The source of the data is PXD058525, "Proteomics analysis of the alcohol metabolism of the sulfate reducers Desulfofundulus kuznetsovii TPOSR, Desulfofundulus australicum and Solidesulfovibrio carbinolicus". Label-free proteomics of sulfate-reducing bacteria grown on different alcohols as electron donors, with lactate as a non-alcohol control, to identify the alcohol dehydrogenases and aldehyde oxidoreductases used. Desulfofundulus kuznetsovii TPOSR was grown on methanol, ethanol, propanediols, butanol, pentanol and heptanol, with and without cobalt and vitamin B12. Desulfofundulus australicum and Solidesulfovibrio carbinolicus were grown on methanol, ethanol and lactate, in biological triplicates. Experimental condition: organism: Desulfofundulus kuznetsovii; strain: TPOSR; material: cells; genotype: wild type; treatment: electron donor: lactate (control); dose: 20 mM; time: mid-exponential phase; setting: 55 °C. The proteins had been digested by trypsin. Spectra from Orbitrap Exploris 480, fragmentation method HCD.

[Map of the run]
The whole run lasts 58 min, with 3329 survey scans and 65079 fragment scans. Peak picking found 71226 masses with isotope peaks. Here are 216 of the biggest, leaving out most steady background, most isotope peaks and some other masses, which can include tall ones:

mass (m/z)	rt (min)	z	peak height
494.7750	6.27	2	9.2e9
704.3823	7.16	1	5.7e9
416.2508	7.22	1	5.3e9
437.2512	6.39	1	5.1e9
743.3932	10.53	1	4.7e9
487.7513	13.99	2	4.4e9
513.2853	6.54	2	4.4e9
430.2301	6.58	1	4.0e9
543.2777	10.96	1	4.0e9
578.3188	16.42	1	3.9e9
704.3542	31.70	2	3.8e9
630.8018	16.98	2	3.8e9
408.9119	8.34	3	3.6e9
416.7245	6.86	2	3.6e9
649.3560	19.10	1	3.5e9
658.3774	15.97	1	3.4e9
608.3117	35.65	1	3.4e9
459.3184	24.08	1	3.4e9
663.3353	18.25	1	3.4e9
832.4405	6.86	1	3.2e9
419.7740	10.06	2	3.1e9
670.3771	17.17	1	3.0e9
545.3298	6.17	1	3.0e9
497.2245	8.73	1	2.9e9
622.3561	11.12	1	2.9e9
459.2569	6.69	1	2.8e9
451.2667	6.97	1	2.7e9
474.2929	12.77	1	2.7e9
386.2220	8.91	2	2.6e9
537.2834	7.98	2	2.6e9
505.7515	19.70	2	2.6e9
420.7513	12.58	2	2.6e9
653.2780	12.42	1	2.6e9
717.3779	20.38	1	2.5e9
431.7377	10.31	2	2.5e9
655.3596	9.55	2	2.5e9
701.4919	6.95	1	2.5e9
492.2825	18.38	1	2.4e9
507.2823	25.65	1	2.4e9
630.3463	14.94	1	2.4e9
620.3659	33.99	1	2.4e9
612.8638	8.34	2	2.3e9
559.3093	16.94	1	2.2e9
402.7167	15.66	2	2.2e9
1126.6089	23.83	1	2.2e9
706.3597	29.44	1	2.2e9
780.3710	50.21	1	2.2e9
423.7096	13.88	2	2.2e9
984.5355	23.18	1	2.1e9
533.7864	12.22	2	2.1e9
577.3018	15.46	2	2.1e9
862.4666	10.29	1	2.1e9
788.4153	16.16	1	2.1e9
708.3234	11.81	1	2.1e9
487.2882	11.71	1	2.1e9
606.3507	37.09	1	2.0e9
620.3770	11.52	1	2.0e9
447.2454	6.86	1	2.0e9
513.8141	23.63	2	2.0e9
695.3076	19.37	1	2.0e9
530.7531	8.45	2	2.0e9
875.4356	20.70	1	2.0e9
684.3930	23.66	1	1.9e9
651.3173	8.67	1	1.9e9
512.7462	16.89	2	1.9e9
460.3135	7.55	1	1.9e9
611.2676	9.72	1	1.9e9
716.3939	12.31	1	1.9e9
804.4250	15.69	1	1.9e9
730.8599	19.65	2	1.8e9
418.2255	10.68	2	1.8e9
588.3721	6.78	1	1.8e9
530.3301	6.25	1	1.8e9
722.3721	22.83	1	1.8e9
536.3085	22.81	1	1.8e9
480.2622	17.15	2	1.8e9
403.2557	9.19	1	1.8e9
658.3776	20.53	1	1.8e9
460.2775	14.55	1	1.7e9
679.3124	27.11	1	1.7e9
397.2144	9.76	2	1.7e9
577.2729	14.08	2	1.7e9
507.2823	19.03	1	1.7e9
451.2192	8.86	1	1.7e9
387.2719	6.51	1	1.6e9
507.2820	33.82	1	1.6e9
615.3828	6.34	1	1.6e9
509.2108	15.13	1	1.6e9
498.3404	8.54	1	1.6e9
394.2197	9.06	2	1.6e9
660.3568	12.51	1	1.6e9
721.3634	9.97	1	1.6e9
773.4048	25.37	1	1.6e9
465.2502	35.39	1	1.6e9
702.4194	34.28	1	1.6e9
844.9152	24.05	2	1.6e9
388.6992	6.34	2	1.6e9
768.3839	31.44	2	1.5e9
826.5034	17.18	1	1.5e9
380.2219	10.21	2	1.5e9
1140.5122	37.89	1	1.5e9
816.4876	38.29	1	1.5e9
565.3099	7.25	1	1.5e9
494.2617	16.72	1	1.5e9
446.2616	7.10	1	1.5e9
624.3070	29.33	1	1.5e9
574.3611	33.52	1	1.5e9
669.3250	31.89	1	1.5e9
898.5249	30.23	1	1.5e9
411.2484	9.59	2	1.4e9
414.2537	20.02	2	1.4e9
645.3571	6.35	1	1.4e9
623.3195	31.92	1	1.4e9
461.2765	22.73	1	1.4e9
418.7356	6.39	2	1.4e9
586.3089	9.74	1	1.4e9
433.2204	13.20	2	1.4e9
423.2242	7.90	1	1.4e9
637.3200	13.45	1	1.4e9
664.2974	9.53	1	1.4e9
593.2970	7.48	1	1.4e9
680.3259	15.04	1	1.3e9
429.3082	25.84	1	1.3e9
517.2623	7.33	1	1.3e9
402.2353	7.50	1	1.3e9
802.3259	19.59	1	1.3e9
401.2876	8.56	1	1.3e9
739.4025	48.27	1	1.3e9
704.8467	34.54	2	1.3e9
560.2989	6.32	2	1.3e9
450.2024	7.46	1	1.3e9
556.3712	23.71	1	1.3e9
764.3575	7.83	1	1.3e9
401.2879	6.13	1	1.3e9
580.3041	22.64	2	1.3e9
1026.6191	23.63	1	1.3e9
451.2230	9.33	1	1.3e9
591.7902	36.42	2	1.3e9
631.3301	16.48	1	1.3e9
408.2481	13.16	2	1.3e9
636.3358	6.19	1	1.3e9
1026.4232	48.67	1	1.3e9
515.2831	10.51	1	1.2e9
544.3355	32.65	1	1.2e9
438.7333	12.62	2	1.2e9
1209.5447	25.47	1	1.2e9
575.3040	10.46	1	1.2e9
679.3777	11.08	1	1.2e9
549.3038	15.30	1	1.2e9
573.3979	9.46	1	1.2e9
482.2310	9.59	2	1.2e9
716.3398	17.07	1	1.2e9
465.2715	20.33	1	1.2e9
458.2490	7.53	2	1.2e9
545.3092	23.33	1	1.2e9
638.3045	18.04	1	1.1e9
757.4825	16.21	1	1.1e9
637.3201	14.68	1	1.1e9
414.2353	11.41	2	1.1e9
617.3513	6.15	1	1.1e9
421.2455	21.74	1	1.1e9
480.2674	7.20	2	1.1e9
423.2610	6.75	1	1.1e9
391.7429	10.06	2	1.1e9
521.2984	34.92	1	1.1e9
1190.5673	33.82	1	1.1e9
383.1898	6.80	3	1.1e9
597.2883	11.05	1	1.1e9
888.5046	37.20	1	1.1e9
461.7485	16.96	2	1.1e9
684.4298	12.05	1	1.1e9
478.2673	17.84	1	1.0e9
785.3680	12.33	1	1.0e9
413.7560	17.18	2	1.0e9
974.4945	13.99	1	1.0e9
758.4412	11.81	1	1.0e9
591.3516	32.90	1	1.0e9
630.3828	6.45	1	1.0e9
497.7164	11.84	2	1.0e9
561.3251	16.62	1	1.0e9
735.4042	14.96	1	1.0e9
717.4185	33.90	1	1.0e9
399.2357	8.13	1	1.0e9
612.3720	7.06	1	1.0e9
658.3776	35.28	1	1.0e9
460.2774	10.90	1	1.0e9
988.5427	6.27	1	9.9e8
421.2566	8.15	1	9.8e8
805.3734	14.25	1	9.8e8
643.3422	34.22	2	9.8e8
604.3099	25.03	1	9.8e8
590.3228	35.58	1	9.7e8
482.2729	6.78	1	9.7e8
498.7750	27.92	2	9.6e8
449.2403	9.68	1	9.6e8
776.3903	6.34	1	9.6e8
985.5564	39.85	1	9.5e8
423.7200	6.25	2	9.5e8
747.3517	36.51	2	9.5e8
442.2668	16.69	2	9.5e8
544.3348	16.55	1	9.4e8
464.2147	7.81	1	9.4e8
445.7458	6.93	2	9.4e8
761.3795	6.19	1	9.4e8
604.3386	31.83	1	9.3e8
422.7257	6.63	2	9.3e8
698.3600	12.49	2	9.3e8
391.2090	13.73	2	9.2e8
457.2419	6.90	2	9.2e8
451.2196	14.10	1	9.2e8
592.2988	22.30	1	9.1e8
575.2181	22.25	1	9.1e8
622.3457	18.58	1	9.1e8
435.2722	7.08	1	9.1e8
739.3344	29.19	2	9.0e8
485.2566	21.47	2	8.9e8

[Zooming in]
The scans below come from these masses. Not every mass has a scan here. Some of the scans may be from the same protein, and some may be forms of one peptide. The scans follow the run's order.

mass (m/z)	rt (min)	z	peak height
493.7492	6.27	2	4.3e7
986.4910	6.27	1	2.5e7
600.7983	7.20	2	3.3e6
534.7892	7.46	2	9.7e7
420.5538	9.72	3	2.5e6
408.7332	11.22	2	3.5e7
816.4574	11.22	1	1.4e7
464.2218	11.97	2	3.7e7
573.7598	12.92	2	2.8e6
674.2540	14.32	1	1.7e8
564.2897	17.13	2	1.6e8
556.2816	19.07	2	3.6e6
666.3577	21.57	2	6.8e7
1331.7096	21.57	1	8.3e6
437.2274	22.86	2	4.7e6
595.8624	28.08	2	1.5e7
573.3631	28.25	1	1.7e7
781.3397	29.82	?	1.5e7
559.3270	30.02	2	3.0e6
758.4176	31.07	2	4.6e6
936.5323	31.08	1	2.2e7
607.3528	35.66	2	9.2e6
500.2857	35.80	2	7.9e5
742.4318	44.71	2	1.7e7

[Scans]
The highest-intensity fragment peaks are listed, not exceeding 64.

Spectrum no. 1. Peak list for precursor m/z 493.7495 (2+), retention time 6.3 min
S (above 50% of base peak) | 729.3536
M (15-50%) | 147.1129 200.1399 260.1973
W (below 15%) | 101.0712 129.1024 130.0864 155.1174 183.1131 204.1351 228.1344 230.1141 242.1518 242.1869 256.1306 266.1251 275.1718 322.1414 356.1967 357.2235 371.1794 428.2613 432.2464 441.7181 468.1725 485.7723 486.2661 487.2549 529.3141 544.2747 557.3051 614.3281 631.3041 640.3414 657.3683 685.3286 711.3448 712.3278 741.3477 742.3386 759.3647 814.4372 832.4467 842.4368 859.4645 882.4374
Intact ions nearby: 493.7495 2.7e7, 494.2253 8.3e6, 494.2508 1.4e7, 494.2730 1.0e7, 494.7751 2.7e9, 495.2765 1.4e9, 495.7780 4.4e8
Explained peaks: y1 at 147.1129, y2 at 204.1351, y3 at 275.1718, y5 at 487.2549, y6 at 544.2747, y7 at 631.3041, y8 at 759.3647, b2 at 228.1344, b3 at 356.1967, b7 at 712.3278, y1-18 at 129.1024, y1-17 at 130.0864, y8-18 at 741.3477, y8-17 at 742.3386, y8-18^2+ at 371.1794, a2 at 200.1399, imm(Q) at 101.0712
Interpretation: NLQSGPDAGK
Confidence: 99%

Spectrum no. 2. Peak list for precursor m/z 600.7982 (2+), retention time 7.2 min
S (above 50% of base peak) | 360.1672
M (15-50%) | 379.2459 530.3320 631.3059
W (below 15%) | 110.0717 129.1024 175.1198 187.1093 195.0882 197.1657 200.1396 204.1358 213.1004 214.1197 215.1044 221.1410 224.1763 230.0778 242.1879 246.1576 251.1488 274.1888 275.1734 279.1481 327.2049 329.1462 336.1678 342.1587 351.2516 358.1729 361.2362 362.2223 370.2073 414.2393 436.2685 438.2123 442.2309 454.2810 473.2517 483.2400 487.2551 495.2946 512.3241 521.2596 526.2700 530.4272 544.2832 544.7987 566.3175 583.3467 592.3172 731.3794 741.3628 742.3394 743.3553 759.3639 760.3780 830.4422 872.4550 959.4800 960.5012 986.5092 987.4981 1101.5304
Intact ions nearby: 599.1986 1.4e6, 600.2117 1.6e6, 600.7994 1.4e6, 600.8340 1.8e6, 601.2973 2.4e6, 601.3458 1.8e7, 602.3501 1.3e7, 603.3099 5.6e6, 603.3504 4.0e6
Against scan 1, the neutral mass is about 214.10 Da heavier. Recurring here: scan 1's y2, y3, y5, y6, y7 and y8. Moved by the same mass: scan 1's b2 to 442.2309 (b4 here).
Explained peaks: y2 at 204.1358, y3 at 275.1734, y5 at 487.2551, y6 at 544.2832, y7 at 631.3059, y8 at 759.3639, y9 at 872.4550, y10 at 986.5092, y11 at 1101.5304, b2 at 215.1044, b3 at 329.1462, b4 at 442.2309, y1-18 at 129.1024, y6-18 at 526.2700, y8-18 at 741.3628, y8-17 at 742.3394, a2 at 187.1093, a4 at 414.2393
Interpretation: VDNLQSGPDAGK
Confidence: 99%

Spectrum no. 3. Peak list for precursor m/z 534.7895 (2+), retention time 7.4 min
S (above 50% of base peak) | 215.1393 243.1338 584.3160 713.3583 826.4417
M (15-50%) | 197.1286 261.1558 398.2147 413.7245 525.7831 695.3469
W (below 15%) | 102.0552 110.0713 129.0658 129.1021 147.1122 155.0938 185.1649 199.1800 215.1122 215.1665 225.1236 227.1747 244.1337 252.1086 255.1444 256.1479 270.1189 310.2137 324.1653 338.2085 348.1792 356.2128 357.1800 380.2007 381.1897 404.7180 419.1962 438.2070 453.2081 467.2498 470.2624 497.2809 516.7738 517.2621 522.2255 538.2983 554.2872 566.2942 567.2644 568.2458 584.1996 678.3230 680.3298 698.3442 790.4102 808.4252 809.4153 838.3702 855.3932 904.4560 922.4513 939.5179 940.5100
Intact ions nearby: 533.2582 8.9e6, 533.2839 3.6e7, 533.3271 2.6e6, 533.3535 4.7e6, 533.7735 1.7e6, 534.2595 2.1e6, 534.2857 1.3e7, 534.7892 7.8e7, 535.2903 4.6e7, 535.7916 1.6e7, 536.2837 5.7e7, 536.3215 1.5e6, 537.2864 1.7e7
Explained peaks: y1 at 147.1122, y2 at 261.1558, y3 at 398.2147, y4 at 497.2809, y5 at 584.3160, y6 at 713.3583, y6^2+ at 357.1800, y7 at 826.4417, y7^2+ at 413.7245, y8 at 939.5179, y8^2+ at 470.2624, b2 at 243.1338, b3 at 356.2128, b7 at 808.4252, b7^2+ at 404.7180, b8 at 922.4513, y1-18 at 129.1021, y2-17 at 244.1337, y3-17 at 381.1897, y5-18 at 566.2942, y6-18 at 695.3469, y6-18^2+ at 348.1792, y7-17 at 809.4153, b2-18 at 225.1236, b3-18 at 338.2085, b4-18 at 467.2498, b5-18 at 554.2872, b7-18 at 790.4102, b8-18 at 904.4560, a1 at 102.0552, a2 at 215.1393, p-18^2+ at 525.7831, int. LI-28 at 199.1800, int. LI at 227.1747, int. HN at 252.1086, int. SVH at 324.1653, int. SVHN at 438.2070, int. ESVH at 453.2081, imm(H) at 110.0713
Interpretation: ELIESVHNK
Confidence: 99%

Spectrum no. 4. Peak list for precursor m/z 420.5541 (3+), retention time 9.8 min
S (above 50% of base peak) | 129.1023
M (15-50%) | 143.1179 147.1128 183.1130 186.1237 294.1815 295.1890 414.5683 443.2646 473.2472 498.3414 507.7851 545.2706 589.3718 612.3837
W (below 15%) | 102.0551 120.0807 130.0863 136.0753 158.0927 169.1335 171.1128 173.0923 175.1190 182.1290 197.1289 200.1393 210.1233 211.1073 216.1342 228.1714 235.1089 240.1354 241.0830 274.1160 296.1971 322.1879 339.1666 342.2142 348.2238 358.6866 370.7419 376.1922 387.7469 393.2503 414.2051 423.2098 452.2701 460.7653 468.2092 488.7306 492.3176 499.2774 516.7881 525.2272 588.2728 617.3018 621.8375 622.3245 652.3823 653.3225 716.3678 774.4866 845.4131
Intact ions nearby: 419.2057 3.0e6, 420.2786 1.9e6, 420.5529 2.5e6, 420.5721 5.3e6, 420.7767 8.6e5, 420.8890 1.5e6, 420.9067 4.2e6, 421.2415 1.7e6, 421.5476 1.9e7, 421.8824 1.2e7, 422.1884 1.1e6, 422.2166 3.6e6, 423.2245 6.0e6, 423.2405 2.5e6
Explained peaks: y1 at 175.1190, y3 at 376.1922, y4 at 473.2472, y5 at 588.2728, y6 at 716.3678, y6^2+ at 358.6866, y7 at 845.4131, y7^2+ at 423.2098, y8^2+ at 488.7306, y9^2+ at 545.2706, b2 at 171.1128, y1-17 at 158.0927, y7-18^2+ at 414.2051, a2 at 143.1179, imm(E) at 102.0551
Interpretation: GILMEKDPSNR
Confidence: 99%

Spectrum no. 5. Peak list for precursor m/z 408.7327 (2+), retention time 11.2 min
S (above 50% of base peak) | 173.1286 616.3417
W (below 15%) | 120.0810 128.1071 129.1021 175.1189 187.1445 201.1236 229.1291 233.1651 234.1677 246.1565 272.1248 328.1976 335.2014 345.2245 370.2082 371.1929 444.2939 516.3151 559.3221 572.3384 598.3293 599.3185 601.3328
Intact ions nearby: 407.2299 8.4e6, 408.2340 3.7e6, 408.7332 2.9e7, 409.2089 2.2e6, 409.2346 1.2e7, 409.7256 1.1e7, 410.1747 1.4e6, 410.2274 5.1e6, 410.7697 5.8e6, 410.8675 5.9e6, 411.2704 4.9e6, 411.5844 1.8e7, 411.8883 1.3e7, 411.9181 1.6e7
Explained peaks: y1 at 175.1189, y2 at 246.1565, y3 at 345.2245, y4 at 444.2939, y5 at 559.3221, y6 at 616.3417, b2 at 201.1236, y2-17 at 229.1291, y3-17 at 328.1976, y6-18 at 598.3293, y6-17 at 599.3185, a2 at 173.1286, int. GDV at 272.1248, int. GDVV at 371.1929
Interpretation: SIGDVVAR
Confidence: 99%

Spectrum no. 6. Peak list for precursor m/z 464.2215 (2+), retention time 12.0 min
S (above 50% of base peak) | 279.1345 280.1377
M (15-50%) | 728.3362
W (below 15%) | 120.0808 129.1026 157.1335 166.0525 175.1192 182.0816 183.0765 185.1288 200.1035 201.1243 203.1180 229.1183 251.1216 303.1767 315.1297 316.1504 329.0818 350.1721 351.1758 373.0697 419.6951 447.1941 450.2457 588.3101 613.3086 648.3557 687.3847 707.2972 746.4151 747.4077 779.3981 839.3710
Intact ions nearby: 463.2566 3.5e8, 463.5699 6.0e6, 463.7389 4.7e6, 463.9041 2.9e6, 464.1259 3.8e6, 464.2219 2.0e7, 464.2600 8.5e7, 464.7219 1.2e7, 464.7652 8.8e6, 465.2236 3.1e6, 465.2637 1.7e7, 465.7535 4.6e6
Explained peaks: y1 at 175.1192, y2 at 303.1767, y3 at 450.2457, y4 at 613.3086, y5 at 728.3362, b2 at 200.1035, b3 at 315.1297, y6-17 at 839.3710, y6-18^2+ at 419.6951, b2-17 at 183.0765, imm(F) at 120.0808
Interpretation: AQDYFQR
Confidence: 90%

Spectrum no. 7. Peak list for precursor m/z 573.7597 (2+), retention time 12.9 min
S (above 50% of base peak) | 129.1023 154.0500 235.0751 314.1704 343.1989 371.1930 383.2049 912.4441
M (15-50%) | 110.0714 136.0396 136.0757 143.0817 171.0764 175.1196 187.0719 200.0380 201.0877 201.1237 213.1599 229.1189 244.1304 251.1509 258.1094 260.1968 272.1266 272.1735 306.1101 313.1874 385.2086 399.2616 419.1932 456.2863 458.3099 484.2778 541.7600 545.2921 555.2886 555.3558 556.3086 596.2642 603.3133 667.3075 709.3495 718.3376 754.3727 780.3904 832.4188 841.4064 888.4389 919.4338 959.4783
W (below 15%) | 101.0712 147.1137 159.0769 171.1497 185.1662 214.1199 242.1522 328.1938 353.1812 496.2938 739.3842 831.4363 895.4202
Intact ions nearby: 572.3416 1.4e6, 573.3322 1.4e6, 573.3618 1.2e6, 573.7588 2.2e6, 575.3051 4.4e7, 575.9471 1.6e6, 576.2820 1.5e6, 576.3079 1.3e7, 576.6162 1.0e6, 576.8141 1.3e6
Explained peaks: y3 at 383.2049, y4 at 496.2938, y6 at 754.3727, y7 at 841.4064, y8 at 912.4441, b2 at 235.0751, b3 at 306.1101, y2-17 at 229.1189, y8-17 at 895.4202, b2-64 at 171.0764, p-64^2+ at 541.7600, imm(H) at 110.0714
Interpretation: SM[+15.9949]ASEEIHLN
Confidence: 99%

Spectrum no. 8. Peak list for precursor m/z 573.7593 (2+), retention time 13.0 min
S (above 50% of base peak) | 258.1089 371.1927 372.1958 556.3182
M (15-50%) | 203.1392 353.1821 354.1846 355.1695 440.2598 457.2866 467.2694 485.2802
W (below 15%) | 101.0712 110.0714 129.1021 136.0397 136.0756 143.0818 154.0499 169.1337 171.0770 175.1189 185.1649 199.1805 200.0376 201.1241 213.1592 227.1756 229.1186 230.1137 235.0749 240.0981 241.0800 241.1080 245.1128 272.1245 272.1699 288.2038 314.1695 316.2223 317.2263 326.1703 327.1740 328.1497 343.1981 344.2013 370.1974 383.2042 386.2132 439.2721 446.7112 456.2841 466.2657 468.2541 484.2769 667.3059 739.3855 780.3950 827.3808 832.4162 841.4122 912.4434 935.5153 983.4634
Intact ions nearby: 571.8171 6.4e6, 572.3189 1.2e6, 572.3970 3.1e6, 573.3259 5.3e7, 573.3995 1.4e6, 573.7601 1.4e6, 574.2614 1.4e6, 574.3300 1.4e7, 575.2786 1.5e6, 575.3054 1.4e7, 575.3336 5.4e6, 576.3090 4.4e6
Same neutral mass and time as scan 7, whose b2, y3, y7 and y8 recur. So this is probably the same peptide, though this scan can't settle it alone.
Explained peaks: none
Interpretation: no reliable match

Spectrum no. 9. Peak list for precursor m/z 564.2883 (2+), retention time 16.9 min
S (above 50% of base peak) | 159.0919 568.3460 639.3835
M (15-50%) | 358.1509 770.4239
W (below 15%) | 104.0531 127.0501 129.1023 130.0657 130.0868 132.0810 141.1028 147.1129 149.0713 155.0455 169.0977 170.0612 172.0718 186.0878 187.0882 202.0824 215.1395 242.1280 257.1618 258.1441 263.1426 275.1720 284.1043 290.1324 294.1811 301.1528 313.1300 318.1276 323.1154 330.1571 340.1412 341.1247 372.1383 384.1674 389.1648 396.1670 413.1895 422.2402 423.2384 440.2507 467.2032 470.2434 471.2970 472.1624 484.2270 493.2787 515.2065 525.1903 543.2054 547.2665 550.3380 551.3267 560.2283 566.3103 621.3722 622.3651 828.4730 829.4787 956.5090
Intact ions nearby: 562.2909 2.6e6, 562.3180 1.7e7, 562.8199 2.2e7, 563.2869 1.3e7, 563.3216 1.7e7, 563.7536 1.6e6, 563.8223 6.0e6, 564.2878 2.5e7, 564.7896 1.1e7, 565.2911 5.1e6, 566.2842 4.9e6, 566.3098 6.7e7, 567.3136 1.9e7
Explained peaks: y1 at 147.1129, y2 at 275.1720, y4 at 471.2970, y5 at 568.3460, y6 at 639.3835, y7 at 770.4239, y8 at 956.5090, b2 at 172.0718, b3 at 358.1509, b5 at 560.2283, y1-18 at 129.1023, y1-17 at 130.0868, y2-18 at 257.1618, y2-17 at 258.1441, y8-17^2+ at 470.2434, b2-17 at 155.0455, b3-18 at 340.1412, b3-17 at 341.1247, b4-17 at 472.1624, b5-17 at 543.2054, a3 at 330.1571, int. AP-28 at 141.1028, int. AP at 169.0977, int. WM-28 at 290.1324, int. PPV at 294.1811, int. WM at 318.1276, int. WMA at 389.1648, int. PPVQ at 422.2402, imm(M) at 104.0531, imm(W) at 159.0919
Interpretation: GNWMAPPVQK
Confidence: 99%

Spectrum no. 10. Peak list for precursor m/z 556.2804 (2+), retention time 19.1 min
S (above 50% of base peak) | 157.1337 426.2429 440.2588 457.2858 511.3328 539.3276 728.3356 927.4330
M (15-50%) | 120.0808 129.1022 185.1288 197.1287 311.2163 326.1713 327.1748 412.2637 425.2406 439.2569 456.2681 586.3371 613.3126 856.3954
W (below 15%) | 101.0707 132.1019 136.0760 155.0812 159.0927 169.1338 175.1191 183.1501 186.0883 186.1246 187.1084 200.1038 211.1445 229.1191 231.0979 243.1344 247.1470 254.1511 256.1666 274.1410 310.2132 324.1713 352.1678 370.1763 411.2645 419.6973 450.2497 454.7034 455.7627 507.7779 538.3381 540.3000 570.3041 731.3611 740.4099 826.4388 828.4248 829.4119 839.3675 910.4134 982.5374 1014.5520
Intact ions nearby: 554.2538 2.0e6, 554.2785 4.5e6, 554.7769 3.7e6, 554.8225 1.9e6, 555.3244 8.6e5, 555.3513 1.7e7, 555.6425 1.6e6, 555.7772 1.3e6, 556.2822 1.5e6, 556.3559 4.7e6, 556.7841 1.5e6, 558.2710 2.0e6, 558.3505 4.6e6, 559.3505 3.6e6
Relative to scan 6, the neutral mass is about 184.12 Da heavier. Shared peaks include scan 6's y1, y3, y4 and y5.
Explained peaks: y1 at 175.1191, y3 at 450.2497, y4 at 613.3126, y5 at 728.3356, y6 at 856.3954, y7 at 927.4330, b2 at 185.1288, b3 at 256.1666, y6-17 at 839.3675, y6-18^2+ at 419.6973, y7-17 at 910.4134, a2 at 157.1337, imm(Q) at 101.0707, imm(F) at 120.0808, imm(Y) at 136.0760
Interpretation: ALAQDYFQR
Confidence: 99%

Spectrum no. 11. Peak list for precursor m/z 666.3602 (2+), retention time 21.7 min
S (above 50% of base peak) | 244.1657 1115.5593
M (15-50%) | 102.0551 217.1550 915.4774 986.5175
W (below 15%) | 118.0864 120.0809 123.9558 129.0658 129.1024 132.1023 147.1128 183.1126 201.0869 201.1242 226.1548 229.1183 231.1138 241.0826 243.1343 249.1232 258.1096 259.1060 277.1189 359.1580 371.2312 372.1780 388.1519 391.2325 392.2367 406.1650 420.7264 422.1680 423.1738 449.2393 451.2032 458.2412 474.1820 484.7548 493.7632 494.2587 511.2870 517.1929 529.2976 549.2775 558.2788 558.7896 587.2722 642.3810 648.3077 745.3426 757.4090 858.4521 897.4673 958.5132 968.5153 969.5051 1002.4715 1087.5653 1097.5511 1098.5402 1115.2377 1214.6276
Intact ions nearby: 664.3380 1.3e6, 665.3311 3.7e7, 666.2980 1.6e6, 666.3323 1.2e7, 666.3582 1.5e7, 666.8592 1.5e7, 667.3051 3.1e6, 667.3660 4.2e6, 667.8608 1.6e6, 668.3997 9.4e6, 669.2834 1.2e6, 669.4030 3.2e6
Explained peaks: y1 at 118.0864, y2 at 217.1550, b3 at 371.2312, b5 at 529.2976, b6 at 642.3810, b7 at 757.4090, b8 at 858.4521, b9 at 915.4774, b9^2+ at 458.2412, b10 at 986.5175, b10^2+ at 493.7632, b11 at 1115.5593, b11^2+ at 558.2788, b12 at 1214.6276, b5-18 at 511.2870, b8-18^2+ at 420.7264, b9-18 at 897.4673, b9-18^2+ at 449.2393, b10-18 at 968.5153, b10-18^2+ at 484.7548, b11-18 at 1097.5511, b11-17 at 1098.5402, b11-18^2+ at 549.2775, a11 at 1087.5653, int. GA at 129.0658, int. AE at 201.0869, int. LD-28 at 201.1242, int. LD at 229.1183, int. LE at 243.1343, int. GAE at 258.1096, int. TGAE at 359.1580, imm(E) at 102.0551
Interpretation: KLESALDTGAEVV
Confidence: 99%

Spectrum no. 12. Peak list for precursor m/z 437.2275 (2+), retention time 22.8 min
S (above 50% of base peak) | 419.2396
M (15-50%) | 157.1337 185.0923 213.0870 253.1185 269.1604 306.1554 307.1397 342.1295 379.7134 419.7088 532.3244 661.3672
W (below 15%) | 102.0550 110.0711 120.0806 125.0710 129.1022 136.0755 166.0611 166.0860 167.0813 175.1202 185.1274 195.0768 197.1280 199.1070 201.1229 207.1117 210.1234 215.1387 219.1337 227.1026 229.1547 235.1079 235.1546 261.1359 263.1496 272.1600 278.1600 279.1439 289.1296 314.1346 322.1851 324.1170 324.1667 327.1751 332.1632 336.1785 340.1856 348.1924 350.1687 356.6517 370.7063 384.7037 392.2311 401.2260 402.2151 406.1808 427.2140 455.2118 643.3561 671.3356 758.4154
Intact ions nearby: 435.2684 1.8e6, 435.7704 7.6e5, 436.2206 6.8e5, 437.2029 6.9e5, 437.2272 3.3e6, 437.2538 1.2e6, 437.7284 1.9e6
Explained peaks: y1 at 175.1202, y2 at 322.1851, y3 at 419.2396, y4 at 532.3244, y5 at 661.3672, y6 at 758.4154, y6^2+ at 379.7134, b2 at 213.0870, b3 at 342.1295, b4 at 455.2118, y3-17 at 402.2151, y5-18 at 643.3561, y6-18^2+ at 370.7063, b2-18 at 195.0768, b3-18 at 324.1170, a2 at 185.0923, a3 at 314.1346, int. PE-28 at 199.1070, int. PE at 227.1026, int. PEL at 340.1856, imm(E) at 102.0550, imm(F) at 120.0806
Interpretation: DPELPFR
Confidence: 95%

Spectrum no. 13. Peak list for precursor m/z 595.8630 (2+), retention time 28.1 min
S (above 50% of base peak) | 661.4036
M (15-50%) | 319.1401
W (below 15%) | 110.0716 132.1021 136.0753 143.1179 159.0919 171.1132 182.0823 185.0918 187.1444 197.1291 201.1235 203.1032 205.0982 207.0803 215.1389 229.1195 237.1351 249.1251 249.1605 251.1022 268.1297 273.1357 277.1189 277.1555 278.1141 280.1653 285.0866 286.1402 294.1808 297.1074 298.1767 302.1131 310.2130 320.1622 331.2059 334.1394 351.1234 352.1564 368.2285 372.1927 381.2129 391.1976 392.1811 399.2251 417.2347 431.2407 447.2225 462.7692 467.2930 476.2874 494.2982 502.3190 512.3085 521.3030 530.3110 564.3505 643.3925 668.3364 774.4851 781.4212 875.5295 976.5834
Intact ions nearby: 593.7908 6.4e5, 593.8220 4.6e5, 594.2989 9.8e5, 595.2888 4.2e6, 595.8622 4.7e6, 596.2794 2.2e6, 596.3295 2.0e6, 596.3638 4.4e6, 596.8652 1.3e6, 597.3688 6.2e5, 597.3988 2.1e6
Explained peaks: y1 at 132.1021, y3 at 368.2285, y4 at 467.2930, y5 at 564.3505, y6 at 661.4036, y6^2+ at 331.2059, y7 at 774.4851, y8 at 875.5295, y9 at 976.5834, b2 at 215.1389, b4 at 417.2347, b2-18 at 197.1291, b3-18 at 298.1767, b4-18 at 399.2251, b5-18 at 512.3085, b10-18^2+ at 521.3030, a2 at 187.1444, int. TT-18 at 185.0918, int. TT at 203.1032, int. VH at 237.1351, int. PPV at 294.1808, int. PPVH at 431.2407, int. PPVHV at 530.3110, imm(H) at 110.0716
Interpretation: LTTTLPPVHVI
Confidence: 99%

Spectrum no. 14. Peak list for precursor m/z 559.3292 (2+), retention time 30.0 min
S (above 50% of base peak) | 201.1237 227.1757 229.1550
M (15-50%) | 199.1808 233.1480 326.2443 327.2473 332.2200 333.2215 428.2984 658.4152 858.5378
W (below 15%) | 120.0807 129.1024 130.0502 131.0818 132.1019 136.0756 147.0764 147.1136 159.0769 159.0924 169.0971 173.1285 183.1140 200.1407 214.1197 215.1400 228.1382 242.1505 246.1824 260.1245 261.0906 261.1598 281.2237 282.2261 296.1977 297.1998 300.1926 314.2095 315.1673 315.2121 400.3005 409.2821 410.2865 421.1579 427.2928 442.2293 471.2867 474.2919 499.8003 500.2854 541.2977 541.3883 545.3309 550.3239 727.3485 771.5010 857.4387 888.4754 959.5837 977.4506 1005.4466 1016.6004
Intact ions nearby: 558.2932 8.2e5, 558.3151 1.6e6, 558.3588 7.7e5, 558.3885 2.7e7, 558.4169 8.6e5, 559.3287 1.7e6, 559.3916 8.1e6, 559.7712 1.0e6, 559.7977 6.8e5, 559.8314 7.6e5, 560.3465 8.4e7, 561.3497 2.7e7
Explained peaks: y1 at 147.1136, y2 at 246.1824, y4 at 474.2919, y5 at 545.3309, y6 at 658.4152, y7 at 771.5010, y8 at 858.5378, y9 at 959.5837, y10 at 1016.6004, b2 at 159.0769, b3 at 260.1245, y1-18 at 129.1024, y2-17 at 229.1550, y9-18^2+ at 471.2867, y10-18^2+ at 499.8003, b5-18 at 442.2293, a2 at 131.0818, p-18^2+ at 550.3239, int. SLI-18 at 296.1977, int. SLI at 314.2095
Interpretation: TGTSLIADIVK
Confidence: 99%

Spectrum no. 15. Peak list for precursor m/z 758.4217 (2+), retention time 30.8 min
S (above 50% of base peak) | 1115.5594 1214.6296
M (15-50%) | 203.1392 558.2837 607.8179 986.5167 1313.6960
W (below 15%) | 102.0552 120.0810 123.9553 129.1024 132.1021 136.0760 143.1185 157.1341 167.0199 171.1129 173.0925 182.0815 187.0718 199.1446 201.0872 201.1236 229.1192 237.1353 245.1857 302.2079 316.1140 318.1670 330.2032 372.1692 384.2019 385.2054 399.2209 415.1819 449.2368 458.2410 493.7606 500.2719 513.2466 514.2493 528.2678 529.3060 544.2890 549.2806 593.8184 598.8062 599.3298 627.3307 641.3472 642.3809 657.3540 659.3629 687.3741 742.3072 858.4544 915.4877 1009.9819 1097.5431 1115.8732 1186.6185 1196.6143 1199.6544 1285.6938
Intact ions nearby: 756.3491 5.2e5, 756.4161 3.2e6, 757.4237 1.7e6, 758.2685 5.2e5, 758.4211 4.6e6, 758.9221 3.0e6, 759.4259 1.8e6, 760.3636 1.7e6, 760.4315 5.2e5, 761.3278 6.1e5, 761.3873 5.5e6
Relative to scan 11, this peptide measures about 184.12 Da heavier. Recurring here: that scan's b8, b9, b9^2+, b10, b10^2+, b11, b11^2+ and b12. Moved by the same mass: that scan's y1 to 302.2079 (y3 here).
Explained peaks: y1 at 132.1021, y2 at 203.1392, y3 at 302.2079, b6 at 642.3809, b8 at 858.4544, b9 at 915.4877, b9^2+ at 458.2410, b10 at 986.5167, b10^2+ at 493.7606, b11 at 1115.5594, b11^2+ at 558.2837, b12 at 1214.6296, b12^2+ at 607.8179, b13 at 1313.6960, b13^2+ at 657.3540, b9-18^2+ at 449.2368, b11-18 at 1097.5431, b11-18^2+ at 549.2806, b12-18 at 1196.6143, b12-18^2+ at 598.8062, a13 at 1285.6938, int. VA-28 at 143.1185, int. VA at 171.1129, int. AE-28 at 173.0925, int. VV at 199.1446, int. AE at 201.0872, int. LD-28 at 201.1236, int. LD at 229.1192, imm(E) at 102.0552
Interpretation: KLESALDTGAEVVAL
Confidence: 99%

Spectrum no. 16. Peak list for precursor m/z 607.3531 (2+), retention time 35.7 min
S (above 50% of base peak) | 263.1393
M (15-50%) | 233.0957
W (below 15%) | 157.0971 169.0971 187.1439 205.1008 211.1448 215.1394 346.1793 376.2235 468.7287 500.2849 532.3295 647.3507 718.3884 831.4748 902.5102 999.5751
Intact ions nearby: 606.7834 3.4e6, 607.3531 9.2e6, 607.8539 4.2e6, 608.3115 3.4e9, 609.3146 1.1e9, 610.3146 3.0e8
Explained peaks: y4 at 532.3295, y5 at 647.3507, y6 at 718.3884, y7 at 831.4748, y8 at 902.5102, y9^2+ at 500.2849, b2 at 215.1394, a2 at 187.1439
Interpretation: TLPAIADIPFR
Confidence: 90%

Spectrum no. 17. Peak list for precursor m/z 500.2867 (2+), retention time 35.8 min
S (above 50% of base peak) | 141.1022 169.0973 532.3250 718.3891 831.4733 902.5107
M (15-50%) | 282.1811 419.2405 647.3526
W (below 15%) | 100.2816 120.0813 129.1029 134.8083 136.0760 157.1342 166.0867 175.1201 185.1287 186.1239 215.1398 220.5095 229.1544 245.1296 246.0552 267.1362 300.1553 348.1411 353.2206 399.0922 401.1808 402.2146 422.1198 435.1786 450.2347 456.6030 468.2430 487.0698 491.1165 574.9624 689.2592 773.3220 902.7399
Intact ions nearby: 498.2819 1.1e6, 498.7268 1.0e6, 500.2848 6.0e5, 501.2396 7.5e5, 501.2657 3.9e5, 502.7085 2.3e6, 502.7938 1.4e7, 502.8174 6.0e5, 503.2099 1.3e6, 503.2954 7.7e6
Compared with scan 16, the neutral mass is about 214.13 Da lighter. Shared peaks include scan 16's y4, y5, y6, y7 and y8.
Explained peaks: y1 at 175.1201, y3 at 419.2405, y4 at 532.3250, y5 at 647.3526, y6 at 718.3891, y7 at 831.4733, y8 at 902.5107, b2 at 169.0973, b3 at 282.1811, b4 at 353.2206, b5 at 468.2430, y3-17 at 402.2146, b5-18 at 450.2347, a2 at 141.1022, int. AI-28 at 157.1342, int. AI at 185.1287, int. PF at 245.1296, int. IAD at 300.1553, imm(F) at 120.0813
Interpretation: PAIADIPFR
Confidence: 99%

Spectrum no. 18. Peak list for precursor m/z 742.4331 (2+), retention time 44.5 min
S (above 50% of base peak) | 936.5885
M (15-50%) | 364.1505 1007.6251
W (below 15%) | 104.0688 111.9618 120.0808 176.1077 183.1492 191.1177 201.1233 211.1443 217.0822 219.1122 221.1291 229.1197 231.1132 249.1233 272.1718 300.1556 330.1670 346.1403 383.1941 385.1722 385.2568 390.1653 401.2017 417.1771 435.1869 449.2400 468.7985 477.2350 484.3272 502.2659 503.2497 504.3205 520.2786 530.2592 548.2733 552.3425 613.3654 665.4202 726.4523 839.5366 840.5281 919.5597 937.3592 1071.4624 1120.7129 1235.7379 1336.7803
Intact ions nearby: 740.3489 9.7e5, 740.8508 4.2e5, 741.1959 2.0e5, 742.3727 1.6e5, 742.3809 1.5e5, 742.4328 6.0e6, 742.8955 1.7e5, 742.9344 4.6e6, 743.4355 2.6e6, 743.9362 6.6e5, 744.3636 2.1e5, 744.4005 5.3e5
Explained peaks: y2 at 272.1718, y3 at 385.2568, y4 at 484.3272, y5 at 613.3654, y6 at 726.4523, y7 at 839.5366, y8 at 936.5885, y8^2+ at 468.7985, y9 at 1007.6251, y9^2+ at 504.3205, y10 at 1120.7129, y11 at 1235.7379, y12 at 1336.7803, b2 at 249.1233, b3 at 364.1505, b4 at 477.2350, b5 at 548.2733, y8-17 at 919.5597, y10-17^2+ at 552.3425, b2-18 at 231.1132, b3-18 at 346.1403, b5-18 at 530.2592, a2 at 221.1291, a4 at 449.2400, a5 at 520.2786, int. PI-28 at 183.1492, int. DI-28 at 201.1233, int. PI at 211.1443, int. TD at 217.0822, int. DI at 229.1197, int. DIA at 300.1556, int. TDI at 330.1670, int. TDIA at 401.2017, int. PILEVL at 665.4202, imm(F) at 120.0808
Interpretation: FTDIAPILEVLPR
Confidence: 99%

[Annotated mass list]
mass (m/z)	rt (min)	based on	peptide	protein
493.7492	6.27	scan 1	NLQSGPDAGK	Zinc ABC transporter substrate-binding protein (A0A6N7IPC6)
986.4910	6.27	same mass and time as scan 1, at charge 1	NLQSGPDAGK	Zinc ABC transporter substrate-binding protein (A0A6N7IPC6)
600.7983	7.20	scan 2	VDNLQSGPDAGK	Zinc ABC transporter substrate-binding protein (A0A6N7IPC6)
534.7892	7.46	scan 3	ELIESVHNK	Zinc ABC transporter substrate-binding protein (A0A6N7IPC6)
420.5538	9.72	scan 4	GILMEKDPSNR	Zinc ABC transporter substrate-binding protein (A0A6N7IPC6)
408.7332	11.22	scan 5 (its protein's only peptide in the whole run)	SIGDVVAR	leuS (rests on one peptide)
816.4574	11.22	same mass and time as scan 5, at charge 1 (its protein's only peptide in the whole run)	SIGDVVAR	leuS (rests on one peptide)
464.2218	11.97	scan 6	AQDYFQR	grpE
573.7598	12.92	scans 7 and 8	SM[+15.9949]ASEEIHLN	Iron-sulfur cluster-binding protein (A0A1M6B7J8)
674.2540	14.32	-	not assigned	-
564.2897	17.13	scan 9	GNWMAPPVQK	Zinc ABC transporter substrate-binding protein (A0A6N7IPC6)
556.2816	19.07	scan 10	ALAQDYFQR	grpE
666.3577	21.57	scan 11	KLESALDTGAEVV	Iron-sulfur cluster-binding protein (A0A1M6B7J8)
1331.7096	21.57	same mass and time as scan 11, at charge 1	KLESALDTGAEVV	Iron-sulfur cluster-binding protein (A0A1M6B7J8)
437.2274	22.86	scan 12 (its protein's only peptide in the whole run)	DPELPFR	Anaerobic ribonucleoside-triphosphate reductase-activating protein (A0A1M5A1U4) (rests on one peptide)
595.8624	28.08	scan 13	LTTTLPPVHVI	Iron-sulfur cluster-binding protein (A0A1M6B7J8)
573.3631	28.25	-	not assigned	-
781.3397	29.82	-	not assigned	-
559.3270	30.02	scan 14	TGTSLIADIVK	Zinc ABC transporter substrate-binding protein (A0A6N7IPC6)
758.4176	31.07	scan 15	KLESALDTGAEVVAL	Iron-sulfur cluster-binding protein (A0A1M6B7J8)
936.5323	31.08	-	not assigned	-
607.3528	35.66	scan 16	TLPAIADIPFR	Iron-sulfur cluster-binding protein (A0A1M6B7J8)
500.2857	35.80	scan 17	PAIADIPFR	Iron-sulfur cluster-binding protein (A0A1M6B7J8)
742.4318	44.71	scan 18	FTDIAPILEVLPR	Iron-sulfur cluster-binding protein (A0A1M6B7J8)

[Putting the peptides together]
- Scans 1, 2, 3, 4, 9 and 14: 6 peptides of Zinc ABC transporter substrate-binding protein (GFC01_06365, A0A6N7IPC6, Desulfofundulus thermobenzoicus). These scans cover residues 35-45, 96-104, 115-124, 132-142 and 225-236 of its 281 residues.
- Scans 6 and 10: 2 peptides of Protein GrpE (grpE, A0A1M4T1E0, Desulfofundulus australicus). These scans cover residues 74-82 of its 221 residues.
- Scans 7, 11, 13, 15, 16, 17 and 18: 7 peptides of Iron-sulfur cluster-binding protein (SAMN02745219_00336, A0A1M6B7J8, Desulfofundulus thermosubterraneus). These scans cover residues 109-118, 222-232, 243-255, 447-457 and 665-679 of its 718 residues.